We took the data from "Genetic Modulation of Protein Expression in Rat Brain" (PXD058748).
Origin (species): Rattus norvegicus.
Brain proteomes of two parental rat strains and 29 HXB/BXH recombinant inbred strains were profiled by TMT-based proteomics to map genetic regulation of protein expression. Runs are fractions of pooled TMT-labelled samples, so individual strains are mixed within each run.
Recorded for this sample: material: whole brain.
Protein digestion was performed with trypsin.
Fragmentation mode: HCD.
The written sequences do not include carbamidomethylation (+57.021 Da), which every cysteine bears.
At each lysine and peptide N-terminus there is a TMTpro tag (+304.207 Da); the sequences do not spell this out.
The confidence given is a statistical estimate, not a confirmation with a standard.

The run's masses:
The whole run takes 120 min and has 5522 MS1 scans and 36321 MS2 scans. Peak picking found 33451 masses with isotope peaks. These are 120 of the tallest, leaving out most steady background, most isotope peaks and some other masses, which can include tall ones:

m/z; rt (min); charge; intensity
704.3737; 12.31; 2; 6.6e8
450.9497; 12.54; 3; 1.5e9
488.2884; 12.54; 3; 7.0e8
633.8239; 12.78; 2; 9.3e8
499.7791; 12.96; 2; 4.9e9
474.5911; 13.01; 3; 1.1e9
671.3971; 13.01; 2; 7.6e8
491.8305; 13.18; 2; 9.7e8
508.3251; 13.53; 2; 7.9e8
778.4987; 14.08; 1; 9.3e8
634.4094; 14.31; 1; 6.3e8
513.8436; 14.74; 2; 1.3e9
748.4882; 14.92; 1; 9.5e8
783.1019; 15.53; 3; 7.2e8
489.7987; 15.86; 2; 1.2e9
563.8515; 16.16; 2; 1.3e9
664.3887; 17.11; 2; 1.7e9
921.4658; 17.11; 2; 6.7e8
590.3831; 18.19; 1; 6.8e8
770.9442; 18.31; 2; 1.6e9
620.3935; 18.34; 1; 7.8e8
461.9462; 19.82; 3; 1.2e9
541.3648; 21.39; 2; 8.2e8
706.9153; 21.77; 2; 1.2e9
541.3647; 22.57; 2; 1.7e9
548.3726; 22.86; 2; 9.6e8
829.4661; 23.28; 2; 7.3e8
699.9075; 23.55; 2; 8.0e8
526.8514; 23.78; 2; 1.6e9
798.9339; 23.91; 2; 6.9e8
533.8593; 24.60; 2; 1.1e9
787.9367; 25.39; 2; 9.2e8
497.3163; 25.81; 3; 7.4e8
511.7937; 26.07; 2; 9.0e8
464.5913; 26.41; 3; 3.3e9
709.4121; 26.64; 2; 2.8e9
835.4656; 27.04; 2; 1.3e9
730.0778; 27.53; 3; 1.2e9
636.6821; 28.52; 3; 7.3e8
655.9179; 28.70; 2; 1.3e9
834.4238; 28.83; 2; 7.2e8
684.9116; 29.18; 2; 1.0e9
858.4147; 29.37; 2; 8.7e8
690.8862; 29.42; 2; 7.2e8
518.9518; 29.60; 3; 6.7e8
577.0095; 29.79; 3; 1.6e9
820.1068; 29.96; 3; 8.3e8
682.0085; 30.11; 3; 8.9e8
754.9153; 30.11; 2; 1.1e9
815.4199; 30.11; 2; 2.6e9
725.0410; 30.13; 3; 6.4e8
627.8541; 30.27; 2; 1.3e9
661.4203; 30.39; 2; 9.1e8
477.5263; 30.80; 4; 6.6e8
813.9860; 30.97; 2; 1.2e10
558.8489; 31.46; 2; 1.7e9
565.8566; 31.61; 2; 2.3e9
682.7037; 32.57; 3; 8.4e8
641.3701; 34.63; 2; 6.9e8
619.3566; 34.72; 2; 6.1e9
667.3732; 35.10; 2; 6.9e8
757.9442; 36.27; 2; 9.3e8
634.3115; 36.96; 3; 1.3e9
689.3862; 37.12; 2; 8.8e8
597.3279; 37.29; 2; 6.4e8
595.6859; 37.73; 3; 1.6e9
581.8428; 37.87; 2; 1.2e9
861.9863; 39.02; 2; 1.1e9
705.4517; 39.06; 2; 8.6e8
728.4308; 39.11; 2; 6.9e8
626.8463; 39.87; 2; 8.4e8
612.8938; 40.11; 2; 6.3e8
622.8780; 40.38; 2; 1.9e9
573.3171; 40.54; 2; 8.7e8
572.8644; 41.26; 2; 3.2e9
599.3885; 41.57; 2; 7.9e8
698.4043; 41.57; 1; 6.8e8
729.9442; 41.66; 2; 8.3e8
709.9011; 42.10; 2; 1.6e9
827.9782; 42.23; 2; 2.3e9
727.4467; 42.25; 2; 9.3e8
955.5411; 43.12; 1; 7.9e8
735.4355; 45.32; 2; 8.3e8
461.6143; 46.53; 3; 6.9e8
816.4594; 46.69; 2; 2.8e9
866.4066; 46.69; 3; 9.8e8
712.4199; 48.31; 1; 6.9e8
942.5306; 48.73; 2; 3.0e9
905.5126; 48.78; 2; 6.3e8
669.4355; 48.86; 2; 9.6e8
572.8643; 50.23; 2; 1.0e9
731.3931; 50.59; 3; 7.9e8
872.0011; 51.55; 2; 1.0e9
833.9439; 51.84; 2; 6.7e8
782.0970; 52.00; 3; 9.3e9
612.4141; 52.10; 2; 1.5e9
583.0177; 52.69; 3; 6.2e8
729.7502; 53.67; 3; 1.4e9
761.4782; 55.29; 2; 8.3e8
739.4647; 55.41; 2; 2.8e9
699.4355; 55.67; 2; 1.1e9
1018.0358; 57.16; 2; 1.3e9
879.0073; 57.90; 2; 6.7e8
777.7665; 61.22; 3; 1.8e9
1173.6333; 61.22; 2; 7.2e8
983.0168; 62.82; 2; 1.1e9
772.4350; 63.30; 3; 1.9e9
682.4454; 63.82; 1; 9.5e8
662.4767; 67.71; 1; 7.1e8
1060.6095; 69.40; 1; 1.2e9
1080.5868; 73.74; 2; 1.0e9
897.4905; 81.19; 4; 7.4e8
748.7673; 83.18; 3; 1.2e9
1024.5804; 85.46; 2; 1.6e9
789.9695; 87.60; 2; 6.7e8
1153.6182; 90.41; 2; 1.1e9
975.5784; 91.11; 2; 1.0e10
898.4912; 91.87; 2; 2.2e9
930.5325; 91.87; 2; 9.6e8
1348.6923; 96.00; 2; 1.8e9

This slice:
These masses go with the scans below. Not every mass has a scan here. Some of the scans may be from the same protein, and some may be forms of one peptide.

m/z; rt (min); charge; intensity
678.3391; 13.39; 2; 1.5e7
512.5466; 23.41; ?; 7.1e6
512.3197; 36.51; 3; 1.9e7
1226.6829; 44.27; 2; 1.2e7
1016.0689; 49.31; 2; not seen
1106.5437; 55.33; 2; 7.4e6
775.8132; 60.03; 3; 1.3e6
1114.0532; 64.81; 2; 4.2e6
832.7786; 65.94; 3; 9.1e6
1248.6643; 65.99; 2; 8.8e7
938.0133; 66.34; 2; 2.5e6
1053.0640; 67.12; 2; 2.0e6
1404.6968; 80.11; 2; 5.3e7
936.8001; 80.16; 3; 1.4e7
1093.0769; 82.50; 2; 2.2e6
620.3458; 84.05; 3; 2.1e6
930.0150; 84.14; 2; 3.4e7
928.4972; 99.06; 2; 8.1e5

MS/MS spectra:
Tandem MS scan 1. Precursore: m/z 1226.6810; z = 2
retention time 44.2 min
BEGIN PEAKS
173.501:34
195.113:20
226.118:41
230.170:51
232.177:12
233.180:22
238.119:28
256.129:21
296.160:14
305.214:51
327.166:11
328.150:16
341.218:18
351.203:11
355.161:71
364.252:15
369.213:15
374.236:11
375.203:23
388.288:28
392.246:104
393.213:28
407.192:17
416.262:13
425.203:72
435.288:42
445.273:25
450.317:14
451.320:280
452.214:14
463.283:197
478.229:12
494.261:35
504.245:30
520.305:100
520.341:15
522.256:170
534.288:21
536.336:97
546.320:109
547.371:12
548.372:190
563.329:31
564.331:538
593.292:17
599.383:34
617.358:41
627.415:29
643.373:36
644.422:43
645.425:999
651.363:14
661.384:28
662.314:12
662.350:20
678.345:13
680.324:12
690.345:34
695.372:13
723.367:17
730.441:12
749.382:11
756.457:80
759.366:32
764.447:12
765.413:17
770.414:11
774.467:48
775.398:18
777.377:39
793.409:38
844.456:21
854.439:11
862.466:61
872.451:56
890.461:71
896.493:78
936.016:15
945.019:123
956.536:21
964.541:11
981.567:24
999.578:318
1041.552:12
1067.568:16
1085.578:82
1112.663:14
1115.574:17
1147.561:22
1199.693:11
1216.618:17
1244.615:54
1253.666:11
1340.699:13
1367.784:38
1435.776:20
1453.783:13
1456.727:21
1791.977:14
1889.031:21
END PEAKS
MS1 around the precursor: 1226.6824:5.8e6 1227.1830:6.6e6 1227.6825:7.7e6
What each peak is: y1 at 451.320; y2 at 548.372; y3 at 645.425; y4 at 774.467; y6 at 999.578; y7 at 1112.663; y8 at 1199.693; y10 at 1367.784; y14 at 1791.977; y14++ at 896.493; y15 at 1889.031; y15++ at 945.019; b1 at 392.246; b2 at 463.283; b3 at 564.331; b4 at 661.384; b7 at 956.536; b8 at 1085.578; b10 at 1253.666; b11 at 1340.699; b12 at 1453.783; y3-H2O at 627.415; y4-H2O at 756.457; y6-H2O at 981.567; y15-H2O++ at 936.016; b2-H2O at 445.273; b3-H2O at 546.320; b4-H2O at 643.373; b8-H2O at 1067.568; b12-H2O at 1435.776; a1 at 364.252; a2 at 435.288; a3 at 536.336; internal PP at 195.113; internal PQ at 226.118; internal PAS-H2O at 238.119; internal PAS at 256.129; internal TPP at 296.160; internal PTE at 328.150; internal PQE at 355.161; internal PASL at 369.213; internal TPPP at 393.213; internal PPTE at 425.203; internal PQEP at 452.214; internal PPPTE at 522.256; internal PPTEPA at 593.292; cleaved tag at 305.214
Ranking:
  SATPPPTEPASLPQEPPK (confident)
Protein: G3BP stress granule assembly factor 2 (G3bp2, A0ABK0L449)

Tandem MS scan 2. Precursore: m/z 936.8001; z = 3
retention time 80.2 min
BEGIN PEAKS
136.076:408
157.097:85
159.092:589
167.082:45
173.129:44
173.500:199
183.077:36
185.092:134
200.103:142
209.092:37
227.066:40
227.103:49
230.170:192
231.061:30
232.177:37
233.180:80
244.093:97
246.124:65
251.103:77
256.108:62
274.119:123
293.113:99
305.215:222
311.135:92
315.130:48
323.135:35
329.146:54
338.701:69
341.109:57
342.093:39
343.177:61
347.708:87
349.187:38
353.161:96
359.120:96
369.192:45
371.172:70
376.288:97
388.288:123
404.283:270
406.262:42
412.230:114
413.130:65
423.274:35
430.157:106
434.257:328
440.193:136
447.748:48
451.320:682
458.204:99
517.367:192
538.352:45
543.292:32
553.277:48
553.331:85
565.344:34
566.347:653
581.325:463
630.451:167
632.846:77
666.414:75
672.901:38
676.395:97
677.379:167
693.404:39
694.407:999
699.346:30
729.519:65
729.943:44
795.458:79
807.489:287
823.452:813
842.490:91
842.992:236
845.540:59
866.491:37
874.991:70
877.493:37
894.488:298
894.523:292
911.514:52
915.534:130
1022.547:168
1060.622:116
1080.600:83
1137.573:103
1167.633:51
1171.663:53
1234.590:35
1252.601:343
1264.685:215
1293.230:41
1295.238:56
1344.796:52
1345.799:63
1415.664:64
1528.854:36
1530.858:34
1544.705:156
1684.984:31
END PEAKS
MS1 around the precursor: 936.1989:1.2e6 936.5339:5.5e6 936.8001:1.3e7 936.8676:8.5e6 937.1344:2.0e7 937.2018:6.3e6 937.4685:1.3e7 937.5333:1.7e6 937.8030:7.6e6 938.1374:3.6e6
What each peak is: y1 at 451.320; y2 at 566.347; y3++ at 347.708; y4 at 807.489; y5 at 894.523; y6 at 1080.600; y7 at 1167.633; y8 at 1264.685; y8++ at 632.846; b1 at 434.257; b2 at 581.325; b3 at 694.407; b4 at 823.452; b5 at 894.488; b6 at 1022.547; b7 at 1137.573; b8 at 1252.601; b9 at 1415.664; b10 at 1544.705; y3-NH3 at 677.379; y3-H2O++ at 338.701; y5-NH3 at 877.493; b3-H2O at 676.395; b8-H2O at 1234.590; a1 at 406.262; a2 at 553.331; a3 at 666.414; a4 at 795.458; a5 at 866.491; internal PS-CO at 157.097; internal PS-H2O at 167.082; internal PS at 185.092; internal AQ at 200.103; internal EP-H2O at 209.092; internal EP at 227.103; internal DD at 231.061; internal QD at 244.093; internal SW-CO at 246.124; internal SW-H2O at 256.108; internal SW at 274.119; internal YE at 293.113; internal EAQ-H2O at 311.135; internal AQD at 315.130; internal EAQ at 329.146; internal PSW-H2O at 353.161; internal QDD at 359.120; internal PSW at 371.172; internal AQDD at 430.157; internal PSWS at 458.204; internal PSWSLQ at 699.346; Y immonium at 136.076; W immonium at 159.092; cleaved tag at 305.215
Ranking:
  EFLEAQDDYEPSWSLQDK (confident)
Protein: ADP-ribosylation factor GTPase-activating protein 1 (Arfgap1, Q62848)
Apparently also in the isolation window: VLIVSEDPELPYM[+15.9949]RPPLSK (3+, m/z 936.53): b2 at 517.367; y2 at 538.352; b3 at 630.451; b4 at 729.519; y5 at 845.540; b7 at 1060.622

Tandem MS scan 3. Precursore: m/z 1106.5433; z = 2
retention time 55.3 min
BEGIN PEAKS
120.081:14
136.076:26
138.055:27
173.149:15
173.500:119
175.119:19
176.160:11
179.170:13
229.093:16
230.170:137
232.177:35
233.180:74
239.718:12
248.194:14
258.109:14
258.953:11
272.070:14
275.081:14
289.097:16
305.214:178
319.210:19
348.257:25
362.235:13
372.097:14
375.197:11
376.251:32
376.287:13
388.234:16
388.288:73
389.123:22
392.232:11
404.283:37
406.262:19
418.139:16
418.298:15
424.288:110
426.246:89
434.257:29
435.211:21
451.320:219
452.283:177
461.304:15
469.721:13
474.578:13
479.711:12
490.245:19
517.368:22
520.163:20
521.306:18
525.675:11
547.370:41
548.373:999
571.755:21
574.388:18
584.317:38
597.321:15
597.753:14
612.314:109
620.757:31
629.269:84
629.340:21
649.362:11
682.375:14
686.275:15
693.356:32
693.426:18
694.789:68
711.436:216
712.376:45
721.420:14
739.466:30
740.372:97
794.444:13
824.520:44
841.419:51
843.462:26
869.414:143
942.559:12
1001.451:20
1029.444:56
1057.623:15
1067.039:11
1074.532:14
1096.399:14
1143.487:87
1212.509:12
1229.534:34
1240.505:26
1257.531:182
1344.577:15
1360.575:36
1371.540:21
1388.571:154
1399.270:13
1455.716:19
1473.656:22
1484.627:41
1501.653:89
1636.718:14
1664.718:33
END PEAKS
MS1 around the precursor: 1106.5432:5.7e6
What each peak is: y1 at 451.320; y2 at 548.373; y3 at 711.436; y4 at 824.520; b1 at 452.283; b2 at 612.314; b3 at 740.372; b4 at 869.414; b5 at 1029.444; b6 at 1143.487; b7 at 1257.531; b8 at 1388.571; b9 at 1501.653; b10 at 1664.718; y3-H2O at 693.426; b7-NH3 at 1240.505; b8-NH3 at 1371.540; b9-NH3 at 1484.627; a1 at 424.288; a2 at 584.317; a3 at 712.376; a4 at 841.419; a5 at 1001.451; a7 at 1229.534; a8 at 1360.575; a9 at 1473.656; a10 at 1636.718; internal NN at 229.093; internal QE at 258.109; internal CN at 275.081; internal CQ at 289.097; internal CNN at 389.123; internal CQE at 418.139; internal CNNM at 520.163; F immonium at 120.081; Y immonium at 136.076; cleaved tag at 305.214
Ranking:
  FCQECNNMLYPK (confident)
Protein: RNA polymerase II subunit I (Polr2i, M0RCG9)

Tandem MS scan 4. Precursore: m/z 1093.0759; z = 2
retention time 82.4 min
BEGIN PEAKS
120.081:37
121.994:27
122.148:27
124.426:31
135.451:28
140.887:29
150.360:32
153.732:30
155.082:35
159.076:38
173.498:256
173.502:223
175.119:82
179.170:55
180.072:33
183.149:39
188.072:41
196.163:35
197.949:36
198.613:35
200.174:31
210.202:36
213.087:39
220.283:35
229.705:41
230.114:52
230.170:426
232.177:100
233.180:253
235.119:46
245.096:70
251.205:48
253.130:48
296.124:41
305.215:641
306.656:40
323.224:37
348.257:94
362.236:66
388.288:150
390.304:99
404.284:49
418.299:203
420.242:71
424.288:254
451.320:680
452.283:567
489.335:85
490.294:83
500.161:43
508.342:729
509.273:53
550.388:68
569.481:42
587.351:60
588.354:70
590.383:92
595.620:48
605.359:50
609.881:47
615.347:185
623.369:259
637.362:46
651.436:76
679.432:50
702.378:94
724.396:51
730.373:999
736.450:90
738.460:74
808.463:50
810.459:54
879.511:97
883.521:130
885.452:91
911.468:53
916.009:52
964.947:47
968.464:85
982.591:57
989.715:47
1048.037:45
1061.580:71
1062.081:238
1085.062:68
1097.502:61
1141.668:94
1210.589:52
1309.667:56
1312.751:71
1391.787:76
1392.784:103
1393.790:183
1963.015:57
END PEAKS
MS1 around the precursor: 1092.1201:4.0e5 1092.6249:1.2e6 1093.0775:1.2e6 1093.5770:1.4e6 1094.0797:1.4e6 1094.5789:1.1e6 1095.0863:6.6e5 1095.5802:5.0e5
What each peak is: y1 at 451.320; y2 at 508.342; y3 at 623.369; y4 at 736.450; y5 at 883.521; y6 at 982.591; b1 at 452.283; b2 at 615.347; b3 at 730.373; y3-H2O at 605.359; y11-CH4SO at 1391.787; a1 at 424.288; a2 at 587.351; a3 at 702.378; internal AGT at 230.114; F immonium at 120.081; cleaved tag at 305.215; y11-CH4SO M+1 at 1392.784
Ranking:
  FYDPM[+15.9949]AGTVFLDGK (confident)
Protein: P-type phospholipid transporter (Abcb1a, A0A9K3Y745)

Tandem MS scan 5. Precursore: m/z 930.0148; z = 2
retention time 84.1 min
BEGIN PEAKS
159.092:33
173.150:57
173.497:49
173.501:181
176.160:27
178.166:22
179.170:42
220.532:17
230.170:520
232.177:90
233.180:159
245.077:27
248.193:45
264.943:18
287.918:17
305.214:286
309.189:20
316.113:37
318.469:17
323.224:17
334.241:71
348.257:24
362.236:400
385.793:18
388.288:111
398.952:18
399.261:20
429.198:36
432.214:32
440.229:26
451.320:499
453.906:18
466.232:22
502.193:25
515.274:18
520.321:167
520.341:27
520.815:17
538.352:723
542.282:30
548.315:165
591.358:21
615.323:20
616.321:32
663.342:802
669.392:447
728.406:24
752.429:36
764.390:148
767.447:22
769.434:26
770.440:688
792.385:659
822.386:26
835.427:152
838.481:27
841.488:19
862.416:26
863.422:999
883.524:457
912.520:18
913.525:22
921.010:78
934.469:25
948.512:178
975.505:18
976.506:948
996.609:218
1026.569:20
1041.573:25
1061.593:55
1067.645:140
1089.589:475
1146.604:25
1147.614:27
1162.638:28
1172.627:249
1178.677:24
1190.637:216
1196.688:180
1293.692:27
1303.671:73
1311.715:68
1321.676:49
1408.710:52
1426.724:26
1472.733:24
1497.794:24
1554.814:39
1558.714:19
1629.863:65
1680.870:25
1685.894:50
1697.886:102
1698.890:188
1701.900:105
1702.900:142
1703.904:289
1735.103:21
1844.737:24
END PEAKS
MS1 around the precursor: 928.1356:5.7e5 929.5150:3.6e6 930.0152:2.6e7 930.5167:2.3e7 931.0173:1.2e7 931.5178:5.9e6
What each peak is: y1 at 451.320; y2 at 538.352; y3 at 669.392; y4 at 770.440; y5 at 883.524; y6 at 996.609; y7 at 1067.645; y8 at 1196.688; y9 at 1311.715; y10 at 1497.794; b1 at 362.236; b2 at 548.315; b3 at 663.342; b4 at 792.385; b5 at 863.422; b6 at 976.506; b7 at 1089.589; b8 at 1190.637; b9 at 1321.676; b10 at 1408.710; y2-H2O at 520.341; y4-H2O at 752.429; y8-H2O at 1178.677; b8-H2O at 1172.627; b9-H2O at 1303.671; a1 at 334.241; a2 at 520.321; a4 at 764.390; a5 at 835.427; a6 at 948.512; a7 at 1061.593; a8 at 1162.638; parent-H2O++ at 921.010; internal DE at 245.077; internal DEA at 316.113; internal ALLT at 399.261; internal DEAL at 429.198; internal WDEA at 502.193; W immonium at 159.092; cleaved tag at 305.214
Ranking:
  GWDEALLTMSK (confident)
Protein: peptidylprolyl isomerase (Fkbp3, A0A8I6AGJ8)

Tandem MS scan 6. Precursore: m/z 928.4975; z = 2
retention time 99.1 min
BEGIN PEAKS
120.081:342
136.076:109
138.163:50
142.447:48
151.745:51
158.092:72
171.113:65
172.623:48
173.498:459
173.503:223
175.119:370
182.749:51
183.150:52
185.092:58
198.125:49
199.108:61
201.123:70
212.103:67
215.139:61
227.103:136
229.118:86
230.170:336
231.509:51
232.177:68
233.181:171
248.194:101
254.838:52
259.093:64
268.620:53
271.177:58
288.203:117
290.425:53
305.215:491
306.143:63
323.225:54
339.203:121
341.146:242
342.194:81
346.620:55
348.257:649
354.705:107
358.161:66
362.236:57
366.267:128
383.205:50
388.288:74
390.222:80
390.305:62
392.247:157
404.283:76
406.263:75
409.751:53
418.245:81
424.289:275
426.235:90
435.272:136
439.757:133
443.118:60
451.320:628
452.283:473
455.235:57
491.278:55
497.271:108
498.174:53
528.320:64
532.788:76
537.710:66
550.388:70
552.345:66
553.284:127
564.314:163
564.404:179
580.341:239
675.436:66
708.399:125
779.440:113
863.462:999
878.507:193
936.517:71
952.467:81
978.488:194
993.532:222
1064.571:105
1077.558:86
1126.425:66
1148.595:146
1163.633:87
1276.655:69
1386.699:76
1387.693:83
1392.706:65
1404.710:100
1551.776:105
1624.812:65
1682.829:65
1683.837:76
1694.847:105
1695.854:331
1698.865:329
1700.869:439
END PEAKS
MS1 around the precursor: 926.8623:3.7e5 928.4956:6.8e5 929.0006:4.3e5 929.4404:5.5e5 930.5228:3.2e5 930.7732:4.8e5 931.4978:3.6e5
What each peak is: y1 at 175.119; y2 at 288.203; y3 at 435.272; y4 at 564.314; y7 at 863.462; y8 at 978.488; y9 at 1077.558; y10 at 1148.595; y11 at 1276.655; y12 at 1404.710; b1 at 452.283; b2 at 580.341; b3 at 708.399; b4 at 779.440; b5 at 878.507; b6 at 993.532; b7 at 1064.571; b8 at 1163.633; y1-NH3 at 158.092; y2-NH3 at 271.177; y3-NH3 at 418.245; y12-H2O at 1386.699; y12-NH3 at 1387.693; b11-NH3 at 1551.776; a1 at 424.289; a2 at 552.345; internal VEE at 358.161; F immonium at 120.081; cleaved tag at 305.215
Ranking:
  FQQAVDAVEEFLR (confident)
Protein: Cytokine-like nuclear factor N-PAC (Glyr1, Q5RKH0)

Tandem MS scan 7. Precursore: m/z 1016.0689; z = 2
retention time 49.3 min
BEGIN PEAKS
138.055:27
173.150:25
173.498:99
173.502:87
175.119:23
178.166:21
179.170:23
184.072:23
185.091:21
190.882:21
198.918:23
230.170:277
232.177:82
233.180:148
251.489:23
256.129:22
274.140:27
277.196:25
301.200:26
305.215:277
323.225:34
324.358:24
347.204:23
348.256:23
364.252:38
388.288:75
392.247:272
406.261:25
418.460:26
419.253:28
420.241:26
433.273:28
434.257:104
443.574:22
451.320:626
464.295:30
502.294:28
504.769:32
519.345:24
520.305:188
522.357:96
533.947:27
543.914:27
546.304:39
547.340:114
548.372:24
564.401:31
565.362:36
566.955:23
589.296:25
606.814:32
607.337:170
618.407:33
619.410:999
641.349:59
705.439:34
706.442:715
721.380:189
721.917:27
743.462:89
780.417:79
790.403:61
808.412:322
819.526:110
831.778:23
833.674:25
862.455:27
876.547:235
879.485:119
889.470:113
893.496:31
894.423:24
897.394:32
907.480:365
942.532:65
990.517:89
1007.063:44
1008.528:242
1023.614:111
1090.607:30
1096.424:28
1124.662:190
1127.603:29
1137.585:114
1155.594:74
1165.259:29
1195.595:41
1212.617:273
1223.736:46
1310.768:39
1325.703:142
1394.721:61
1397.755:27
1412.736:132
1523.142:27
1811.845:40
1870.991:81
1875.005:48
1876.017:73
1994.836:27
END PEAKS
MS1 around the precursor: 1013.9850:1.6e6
What each peak is: y1 at 451.320; y2 at 522.357; y3 at 619.410; y4 at 706.442; y5 at 819.526; y6 at 876.547; y7 at 1023.614; y8 at 1124.662; y9 at 1223.736; y10 at 1310.768; b1 at 392.247; b2 at 520.305; b3 at 607.337; b4 at 721.380; b5 at 808.412; b6 at 907.480; b7 at 1008.528; b8 at 1155.594; b9 at 1212.617; b10 at 1325.703; b11 at 1412.736; b2-H2O at 502.294; b5-H2O at 790.403; b6-H2O at 889.470; b7-H2O at 990.517; b8-H2O at 1137.585; b9-NH3 at 1195.595; b11-H2O at 1394.721; a1 at 364.252; a5 at 780.417; a6 at 879.485; a8 at 1127.603; parent-H2O++ at 1007.063; internal SP at 185.091; internal SPA at 256.129; cleaved tag at 305.215
Ranking:
  SQSNSVTFGISPAK (confident)
Protein: Complement C8 alpha chain (C8a, D3ZWD6)

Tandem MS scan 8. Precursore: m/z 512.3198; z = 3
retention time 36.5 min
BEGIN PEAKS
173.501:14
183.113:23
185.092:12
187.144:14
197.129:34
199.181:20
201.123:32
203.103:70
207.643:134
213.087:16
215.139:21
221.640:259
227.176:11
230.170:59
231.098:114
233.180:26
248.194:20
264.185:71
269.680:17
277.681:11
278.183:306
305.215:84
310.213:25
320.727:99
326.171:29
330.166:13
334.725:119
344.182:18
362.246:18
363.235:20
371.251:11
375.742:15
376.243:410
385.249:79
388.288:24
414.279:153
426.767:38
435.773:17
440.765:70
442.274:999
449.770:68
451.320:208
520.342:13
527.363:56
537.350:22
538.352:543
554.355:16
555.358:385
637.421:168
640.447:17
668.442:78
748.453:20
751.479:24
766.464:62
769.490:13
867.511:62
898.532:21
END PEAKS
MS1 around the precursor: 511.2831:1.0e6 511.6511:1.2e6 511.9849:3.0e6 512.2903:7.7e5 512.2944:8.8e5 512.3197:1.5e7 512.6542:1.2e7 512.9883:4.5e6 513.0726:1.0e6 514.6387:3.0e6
What each peak is: y1 at 451.320; y2 at 538.352; y2++ at 269.680; y3 at 637.421; y4 at 766.464; y5 at 867.511; b1 at 442.274; b1++ at 221.640; b2 at 555.358; b2++ at 278.183; b3 at 668.442; b3++ at 334.725; b4 at 769.490; b4++ at 385.249; b5 at 898.532; b5++ at 449.770; y2-H2O at 520.342; y3-H2O++ at 310.213; y4-H2O at 748.453; b2-H2O at 537.350; b4-H2O at 751.479; b4-H2O++ at 376.243; b5-H2O++ at 440.765; a1 at 414.279; a2 at 527.363; a3 at 640.447; internal LT-CO at 187.144; internal LT-H2O at 197.129; internal LL-CO at 199.181; internal TE-CO at 203.103; internal TE-H2O at 213.087; internal LT at 215.139; internal LL at 227.176; internal TE at 231.098; internal LTE-H2O at 326.171; internal TEV at 330.166; internal LTE at 344.182; cleaved tag at 305.215
Ranking:
  HLLTEVSK (confident)
Protein: Activity-regulated cytoskeleton-associated protein (Arc, Q63053)

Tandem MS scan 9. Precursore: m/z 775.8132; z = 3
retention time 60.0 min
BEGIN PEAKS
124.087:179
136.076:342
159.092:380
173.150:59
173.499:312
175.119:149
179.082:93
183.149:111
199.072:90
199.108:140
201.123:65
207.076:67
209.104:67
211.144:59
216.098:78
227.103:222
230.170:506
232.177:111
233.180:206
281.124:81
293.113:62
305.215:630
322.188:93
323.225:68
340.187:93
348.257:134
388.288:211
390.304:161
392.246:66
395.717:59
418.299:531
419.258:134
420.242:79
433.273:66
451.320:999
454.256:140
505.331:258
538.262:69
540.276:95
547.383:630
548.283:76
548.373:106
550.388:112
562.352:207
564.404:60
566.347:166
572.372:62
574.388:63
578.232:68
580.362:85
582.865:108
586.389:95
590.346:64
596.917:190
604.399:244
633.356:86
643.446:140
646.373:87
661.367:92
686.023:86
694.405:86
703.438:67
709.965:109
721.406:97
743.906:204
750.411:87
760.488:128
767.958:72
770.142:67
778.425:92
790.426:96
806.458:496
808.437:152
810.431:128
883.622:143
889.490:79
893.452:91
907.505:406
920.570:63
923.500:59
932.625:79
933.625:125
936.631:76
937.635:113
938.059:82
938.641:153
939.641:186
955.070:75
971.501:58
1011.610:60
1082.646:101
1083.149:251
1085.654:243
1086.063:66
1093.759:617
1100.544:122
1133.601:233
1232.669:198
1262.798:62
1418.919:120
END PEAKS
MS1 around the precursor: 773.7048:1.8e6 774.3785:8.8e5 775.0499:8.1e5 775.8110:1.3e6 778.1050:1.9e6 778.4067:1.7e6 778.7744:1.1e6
What each peak is: y1 at 451.320; y2 at 883.622; y4 at 1093.759; y4++ at 547.383; y5++ at 596.917; y7 at 1418.919; y7++ at 709.965; y8++ at 760.488; b1 at 418.299; b2 at 505.331; b3 at 604.399; b5 at 806.458; b6 at 907.505; b8 at 1133.601; b9 at 1232.669; b12++ at 938.059; b3-H2O at 586.389; b6-H2O at 889.490; a1 at 390.304; parent-NH3+++ at 770.142; internal PIK at 643.446; cleaved tag at 305.215
Ranking:
  ISVSDTPEVPIKK (confident)
Protein: Dual specificity protein phosphatase 15 (Dusp15, B4F7B7)

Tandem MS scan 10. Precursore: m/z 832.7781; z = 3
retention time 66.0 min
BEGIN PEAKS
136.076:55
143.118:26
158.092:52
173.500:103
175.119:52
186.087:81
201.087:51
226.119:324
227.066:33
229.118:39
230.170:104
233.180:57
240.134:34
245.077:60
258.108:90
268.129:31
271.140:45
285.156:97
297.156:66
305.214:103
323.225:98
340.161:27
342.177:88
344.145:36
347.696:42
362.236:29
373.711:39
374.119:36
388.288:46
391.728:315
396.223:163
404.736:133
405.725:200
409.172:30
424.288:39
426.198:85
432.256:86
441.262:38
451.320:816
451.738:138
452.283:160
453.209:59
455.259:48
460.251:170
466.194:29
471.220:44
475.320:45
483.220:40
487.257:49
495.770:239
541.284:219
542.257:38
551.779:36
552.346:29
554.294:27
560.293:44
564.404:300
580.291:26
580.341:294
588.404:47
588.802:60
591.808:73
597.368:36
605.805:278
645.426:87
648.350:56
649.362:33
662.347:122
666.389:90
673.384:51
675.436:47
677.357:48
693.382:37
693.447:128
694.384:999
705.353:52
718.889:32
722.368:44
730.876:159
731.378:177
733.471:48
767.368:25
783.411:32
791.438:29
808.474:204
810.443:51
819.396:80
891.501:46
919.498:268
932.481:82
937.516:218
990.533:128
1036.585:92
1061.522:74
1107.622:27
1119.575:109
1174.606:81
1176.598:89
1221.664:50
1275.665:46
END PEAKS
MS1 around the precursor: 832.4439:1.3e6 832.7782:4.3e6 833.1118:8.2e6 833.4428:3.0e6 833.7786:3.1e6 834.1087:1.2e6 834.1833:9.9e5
What each peak is: y1 at 451.320; y2 at 564.404; y3 at 693.447; y4 at 808.474; y5 at 937.516; y6 at 1036.585; y7 at 1107.622; y8 at 1221.664; b1 at 452.283; b2 at 580.341; b3 at 694.384; b4 at 791.438; b5 at 919.498; b6 at 990.533; b7 at 1119.575; b8 at 1176.598; b9 at 1275.665; y3-H2O at 675.436; y4-NH3++ at 396.223; y5-H2O++ at 460.251; b3-NH3 at 677.357; a1 at 424.288; a2 at 552.346; a3 at 666.389; a5 at 891.501; internal NA-CO at 158.092; internal NA at 186.087; internal AE at 201.087; internal PQ at 226.119; internal ED-H2O at 227.066; internal VE at 229.118; internal ED at 245.077; internal AEG at 258.108; internal GVN at 271.140; internal VNA at 285.156; internal PQA at 297.156; internal QNP at 340.161; internal GVNA at 342.177; internal VED at 344.145; internal EDE at 374.119; internal PQAE at 426.198; internal PQAEG at 483.220; cleaved tag at 305.214
Ranking:
  FQNPQAEGVNAVEDEIK (confident)
Protein: AP2-associated protein kinase 1 (Aak1, P0C1X8)

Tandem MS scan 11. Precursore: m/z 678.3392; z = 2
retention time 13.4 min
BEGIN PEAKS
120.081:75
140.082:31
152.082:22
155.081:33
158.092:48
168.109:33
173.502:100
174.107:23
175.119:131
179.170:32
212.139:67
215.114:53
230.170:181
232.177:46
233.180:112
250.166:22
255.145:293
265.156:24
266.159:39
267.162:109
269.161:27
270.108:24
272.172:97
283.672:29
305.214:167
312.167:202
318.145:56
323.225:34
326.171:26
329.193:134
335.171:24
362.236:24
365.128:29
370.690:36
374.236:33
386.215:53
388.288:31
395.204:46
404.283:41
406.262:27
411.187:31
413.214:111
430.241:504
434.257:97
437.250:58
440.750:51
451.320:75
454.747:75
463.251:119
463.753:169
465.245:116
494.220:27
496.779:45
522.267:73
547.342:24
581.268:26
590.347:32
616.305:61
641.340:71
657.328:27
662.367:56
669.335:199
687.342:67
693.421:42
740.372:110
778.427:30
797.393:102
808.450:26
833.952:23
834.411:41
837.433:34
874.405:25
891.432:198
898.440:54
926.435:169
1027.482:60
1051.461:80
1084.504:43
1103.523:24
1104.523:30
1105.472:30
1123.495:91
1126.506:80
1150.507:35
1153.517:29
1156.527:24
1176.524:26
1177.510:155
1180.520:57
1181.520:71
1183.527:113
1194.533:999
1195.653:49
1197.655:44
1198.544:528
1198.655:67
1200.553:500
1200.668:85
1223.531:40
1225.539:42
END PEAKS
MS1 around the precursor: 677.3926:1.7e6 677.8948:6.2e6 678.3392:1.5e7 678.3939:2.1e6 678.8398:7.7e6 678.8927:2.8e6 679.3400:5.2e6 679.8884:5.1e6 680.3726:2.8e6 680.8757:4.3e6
What each peak is: y1 at 175.119; y2 at 272.172; y3 at 329.193; y4 at 430.241; y6 at 616.305; y7 at 687.342; y8 at 834.411; y9 at 891.432; b1 at 465.245; b2 at 522.267; b3 at 669.335; b4 at 740.372; b5 at 797.393; b6 at 926.435; b7 at 1027.482; b8 at 1084.504; y1-NH3 at 158.092; y2-NH3 at 255.145; y3-NH3 at 312.167; y4-NH3 at 413.214; y7-H2O++ at 335.171; y9-NH3 at 874.405; a1 at 437.250; a3 at 641.340; a6 at 898.440; F immonium at 120.081; cleaved tag at 305.214
Ranking:
  CGFAGETGPR (confident)
Protein: Actin related protein 10 (Actr10, A0A8I6A8R4)

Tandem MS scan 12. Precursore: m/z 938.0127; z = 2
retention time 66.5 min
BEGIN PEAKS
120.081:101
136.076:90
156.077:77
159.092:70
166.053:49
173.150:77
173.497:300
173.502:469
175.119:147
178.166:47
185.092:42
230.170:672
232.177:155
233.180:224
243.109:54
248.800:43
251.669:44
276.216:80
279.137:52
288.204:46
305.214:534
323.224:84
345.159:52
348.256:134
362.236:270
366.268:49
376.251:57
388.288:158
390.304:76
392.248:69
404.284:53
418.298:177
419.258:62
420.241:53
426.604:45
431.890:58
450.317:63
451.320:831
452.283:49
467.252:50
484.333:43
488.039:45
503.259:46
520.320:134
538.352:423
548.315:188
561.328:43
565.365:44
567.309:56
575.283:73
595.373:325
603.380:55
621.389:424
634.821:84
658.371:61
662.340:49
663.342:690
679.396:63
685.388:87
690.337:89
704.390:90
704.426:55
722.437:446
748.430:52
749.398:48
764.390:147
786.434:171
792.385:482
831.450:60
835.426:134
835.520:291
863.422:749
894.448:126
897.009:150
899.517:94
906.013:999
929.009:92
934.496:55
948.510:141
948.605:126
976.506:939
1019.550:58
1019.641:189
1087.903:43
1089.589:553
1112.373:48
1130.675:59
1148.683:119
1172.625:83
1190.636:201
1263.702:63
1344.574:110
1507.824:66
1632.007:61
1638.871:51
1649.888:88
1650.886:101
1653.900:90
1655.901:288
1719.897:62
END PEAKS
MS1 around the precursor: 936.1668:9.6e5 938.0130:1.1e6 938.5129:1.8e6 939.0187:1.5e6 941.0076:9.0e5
Relative to scan 5, this peptide measures about 16.00 Da heavier. Shared peaks include that scan's b3, b4, b5, b6, b7, b8, y1 and y2. Moved by the same mass: scan 5's y3 to 685.388, y4 to 786.434, y5 to 899.517.
What each peak is: y1 at 451.320; y2 at 538.352; y3 at 685.388; y4 at 786.434; y5 at 899.517; b1 at 362.236; b2 at 548.315; b3 at 663.342; b4 at 792.385; b5 at 863.422; b6 at 976.506; b7 at 1089.589; b8 at 1190.636; y3-CH4SO at 621.389; y4-CH4SO at 722.437; y5-CH4SO at 835.520; y6-CH4SO at 948.605; y7-CH4SO at 1019.641; y8-CH4SO at 1148.683; b8-H2O at 1172.625; a2 at 520.320; a4 at 764.390; a5 at 835.426; a6 at 948.510; parent-CH4SO++ at 906.013; parent-H2O++ at 929.009; W immonium at 159.092; cleaved tag at 305.214
Ranking:
  GWDEALLTM[+15.9949]SK (confident)
Protein: peptidylprolyl isomerase (Fkbp3, A0A8I6AGJ8)

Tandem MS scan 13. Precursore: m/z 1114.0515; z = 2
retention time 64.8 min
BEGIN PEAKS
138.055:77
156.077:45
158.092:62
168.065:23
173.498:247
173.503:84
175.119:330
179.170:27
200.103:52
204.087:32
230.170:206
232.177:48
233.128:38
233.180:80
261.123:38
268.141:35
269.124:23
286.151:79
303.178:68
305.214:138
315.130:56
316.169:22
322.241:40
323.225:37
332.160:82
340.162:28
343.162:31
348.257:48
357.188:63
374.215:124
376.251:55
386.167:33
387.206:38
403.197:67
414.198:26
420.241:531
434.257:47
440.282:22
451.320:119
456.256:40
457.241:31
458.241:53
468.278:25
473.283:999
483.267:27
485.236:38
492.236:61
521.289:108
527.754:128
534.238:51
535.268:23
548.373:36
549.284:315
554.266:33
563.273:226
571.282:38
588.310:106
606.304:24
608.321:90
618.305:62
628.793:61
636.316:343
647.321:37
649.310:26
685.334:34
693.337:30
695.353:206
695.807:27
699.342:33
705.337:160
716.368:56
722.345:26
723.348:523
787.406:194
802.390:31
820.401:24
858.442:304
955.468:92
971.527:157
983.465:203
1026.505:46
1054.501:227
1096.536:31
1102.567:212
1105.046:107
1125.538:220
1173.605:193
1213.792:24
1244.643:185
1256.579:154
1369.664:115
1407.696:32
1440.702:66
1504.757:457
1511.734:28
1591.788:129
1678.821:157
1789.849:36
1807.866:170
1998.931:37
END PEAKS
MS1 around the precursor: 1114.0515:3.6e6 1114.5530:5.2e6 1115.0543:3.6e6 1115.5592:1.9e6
What each peak is: y1 at 175.119; y2 at 303.178; y3 at 374.215; y4 at 473.283; y5 at 588.310; y6 at 716.368; y7 at 787.406; y8 at 858.442; y9 at 971.527; y10 at 1102.567; y11 at 1173.605; y12 at 1244.643; y13 at 1407.696; y14 at 1504.757; y15 at 1591.788; y16 at 1678.821; y17 at 1807.866; b1 at 420.241; b2 at 549.284; b3 at 636.316; b4 at 723.348; b5 at 820.401; b6 at 983.465; b7 at 1054.501; b8 at 1125.538; b9 at 1256.579; b10 at 1369.664; b11 at 1440.702; b12 at 1511.734; y1-NH3 at 158.092; y2-NH3 at 286.151; y3-NH3 at 357.188; y4-NH3 at 456.256; y5-NH3 at 571.282; y6-NH3 at 699.342; y13-H2O++ at 695.353; y17-H2O at 1789.849; b3-H2O at 618.305; b4-H2O at 705.337; b5-H2O at 802.390; a2 at 521.289; a3 at 608.321; a6 at 955.468; a7 at 1026.505; parent-H2O++ at 1105.046; internal AQ at 200.103; internal PY-CO at 233.128; internal PY at 261.123; internal AQD at 315.130; internal AML at 316.169; internal PYA at 332.160; internal QDV at 343.162; internal AAQD at 386.167; internal AAML at 387.206; internal PYAA at 403.197; internal AQDV at 414.198; internal PYAAM at 534.238; internal PYAAML at 647.321; cleaved tag at 305.214
Ranking:
  DESSPYAAMLAAQDVAQR (confident)
Protein: Small ribosomal subunit protein uS11 (Rps14, P13471)

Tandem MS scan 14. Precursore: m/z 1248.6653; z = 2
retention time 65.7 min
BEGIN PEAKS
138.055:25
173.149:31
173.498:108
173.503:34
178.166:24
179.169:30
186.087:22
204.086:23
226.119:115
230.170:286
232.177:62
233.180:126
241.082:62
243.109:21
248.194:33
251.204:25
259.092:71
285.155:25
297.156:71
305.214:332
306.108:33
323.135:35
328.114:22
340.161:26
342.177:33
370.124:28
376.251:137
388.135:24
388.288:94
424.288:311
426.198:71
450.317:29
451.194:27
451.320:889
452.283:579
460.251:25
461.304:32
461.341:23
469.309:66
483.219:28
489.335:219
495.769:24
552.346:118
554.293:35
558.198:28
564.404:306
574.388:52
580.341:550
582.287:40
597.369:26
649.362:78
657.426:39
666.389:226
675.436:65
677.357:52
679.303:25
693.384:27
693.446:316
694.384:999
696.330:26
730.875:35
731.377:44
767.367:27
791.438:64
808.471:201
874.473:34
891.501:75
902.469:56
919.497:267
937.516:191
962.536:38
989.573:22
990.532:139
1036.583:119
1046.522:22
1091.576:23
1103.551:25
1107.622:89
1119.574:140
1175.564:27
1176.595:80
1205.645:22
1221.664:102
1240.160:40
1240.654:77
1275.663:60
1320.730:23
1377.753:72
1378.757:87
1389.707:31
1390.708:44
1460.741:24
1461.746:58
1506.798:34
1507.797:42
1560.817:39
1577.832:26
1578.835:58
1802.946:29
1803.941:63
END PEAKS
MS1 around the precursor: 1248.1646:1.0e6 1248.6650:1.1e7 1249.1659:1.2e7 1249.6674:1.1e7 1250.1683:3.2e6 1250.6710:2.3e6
Same neutral mass as scan 10, at another charge and at about the same time. Recurring here: scan 10's y1, y2, y3, y4, y5, y6, y7 and y8.
What each peak is: y1 at 451.320; y2 at 564.404; y3 at 693.446; y4 at 808.471; y5 at 937.516; y6 at 1036.583; y7 at 1107.622; y8 at 1221.664; y9 at 1320.730; y10 at 1377.753; y11 at 1506.798; y12 at 1577.832; y14 at 1802.946; b1 at 452.283; b2 at 580.341; b3 at 694.384; b4 at 791.438; b5 at 919.497; b6 at 990.532; b7 at 1119.574; b8 at 1176.595; b9 at 1275.663; b10 at 1389.707; b11 at 1460.741; y3-H2O at 675.436; y12-NH3 at 1560.817; b3-NH3 at 677.357; b5-NH3 at 902.469; a1 at 424.288; a2 at 552.346; a3 at 666.389; a5 at 891.501; a6 at 962.536; a7 at 1091.576; parent-NH3++ at 1240.160; internal NA at 186.087; internal PQ at 226.119; internal QN at 243.109; internal VNA at 285.155; internal PQA at 297.156; internal QNP at 340.161; internal GVNA at 342.177; internal PQAE at 426.198; internal PQAEG at 483.219; internal PQAEGV at 582.287; cleaved tag at 305.214; parent-NH3++ M+1 at 1240.654; y10 M+1 at 1378.757; b10 M+1 at 1390.708; y11 M+1 at 1507.797; y14 M+1 at 1803.941
Ranking:
  FQNPQAEGVNAVEDEIK (confident)
Protein: AP2-associated protein kinase 1 (Aak1, P0C1X8)

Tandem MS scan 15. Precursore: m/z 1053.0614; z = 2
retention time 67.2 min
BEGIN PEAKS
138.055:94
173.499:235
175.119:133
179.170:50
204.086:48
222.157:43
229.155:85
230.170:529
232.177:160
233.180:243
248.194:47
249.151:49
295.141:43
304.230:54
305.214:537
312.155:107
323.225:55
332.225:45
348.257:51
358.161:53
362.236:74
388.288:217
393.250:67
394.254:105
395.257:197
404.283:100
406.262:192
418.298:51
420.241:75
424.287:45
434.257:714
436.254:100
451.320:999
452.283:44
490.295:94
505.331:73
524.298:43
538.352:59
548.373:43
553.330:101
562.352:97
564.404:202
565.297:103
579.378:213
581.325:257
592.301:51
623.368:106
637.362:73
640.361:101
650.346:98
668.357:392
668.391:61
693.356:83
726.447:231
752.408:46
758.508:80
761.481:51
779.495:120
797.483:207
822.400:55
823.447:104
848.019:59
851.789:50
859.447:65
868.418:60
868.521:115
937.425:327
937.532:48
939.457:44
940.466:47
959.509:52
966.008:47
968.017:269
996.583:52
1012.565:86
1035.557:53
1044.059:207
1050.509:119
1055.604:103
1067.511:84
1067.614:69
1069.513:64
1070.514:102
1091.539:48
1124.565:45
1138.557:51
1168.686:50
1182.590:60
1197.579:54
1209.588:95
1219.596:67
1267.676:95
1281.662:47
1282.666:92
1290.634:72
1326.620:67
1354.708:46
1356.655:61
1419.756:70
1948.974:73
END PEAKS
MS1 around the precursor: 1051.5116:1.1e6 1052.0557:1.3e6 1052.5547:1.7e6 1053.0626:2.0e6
What each peak is: y1 at 451.320; y2 at 564.404; y4 at 779.495; y6 at 1055.604; y7 at 1168.686; b1 at 434.257; b2 at 565.297; b3 at 693.356; b4 at 822.400; b5 at 937.425; b6 at 1050.509; b7 at 1197.579; b8 at 1326.620; y4-H2O at 761.481; a1 at 406.262; parent-H2O++ at 1044.059; internal EDI at 358.161; cleaved tag at 305.214
Ranking:
  EMQEDIFESQLK (confident)
Protein: Centrosomal protein of 120 kDa (Cep120, D4A3J3)

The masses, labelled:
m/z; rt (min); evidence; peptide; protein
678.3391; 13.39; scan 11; CGFAGETGPR; Actr10
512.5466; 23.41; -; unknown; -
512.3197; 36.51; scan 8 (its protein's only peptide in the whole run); HLLTEVSK; Arc (rests on one peptide)
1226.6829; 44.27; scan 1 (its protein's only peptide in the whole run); SATPPPTEPASLPQEPPK; G3bp2 (rests on one peptide)
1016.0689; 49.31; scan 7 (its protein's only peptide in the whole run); SQSNSVTFGISPAK; C8a (rests on one peptide)
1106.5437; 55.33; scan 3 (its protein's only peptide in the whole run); FCQECNNMLYPK; Polr2i (rests on one peptide)
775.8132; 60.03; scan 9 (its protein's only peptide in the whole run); ISVSDTPEVPIKK; Dusp15 (rests on one peptide)
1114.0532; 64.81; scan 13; DESSPYAAMLAAQDVAQR; Rps14
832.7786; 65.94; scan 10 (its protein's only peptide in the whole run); FQNPQAEGVNAVEDEIK; Aak1 (rests on one peptide)
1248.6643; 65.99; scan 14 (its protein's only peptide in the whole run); FQNPQAEGVNAVEDEIK; Aak1 (rests on one peptide)
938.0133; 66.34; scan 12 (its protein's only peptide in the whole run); GWDEALLTM[+15.9949]SK; Fkbp3 (rests on one peptide)
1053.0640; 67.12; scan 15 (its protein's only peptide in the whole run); EMQEDIFESQLK; Cep120 (rests on one peptide)
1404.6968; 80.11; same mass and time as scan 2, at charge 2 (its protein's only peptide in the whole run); EFLEAQDDYEPSWSLQDK; Arfgap1 (rests on one peptide)
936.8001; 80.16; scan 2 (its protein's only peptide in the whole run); EFLEAQDDYEPSWSLQDK; Arfgap1 (rests on one peptide)
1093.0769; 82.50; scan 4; FYDPM[+15.9949]AGTVFLDGK; Abcb1a
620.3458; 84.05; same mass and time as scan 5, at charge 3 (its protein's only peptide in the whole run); GWDEALLTMSK; Fkbp3 (rests on one peptide)
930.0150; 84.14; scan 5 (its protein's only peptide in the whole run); GWDEALLTMSK; Fkbp3 (rests on one peptide)
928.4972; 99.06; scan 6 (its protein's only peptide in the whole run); FQQAVDAVEEFLR; Glyr1 (rests on one peptide)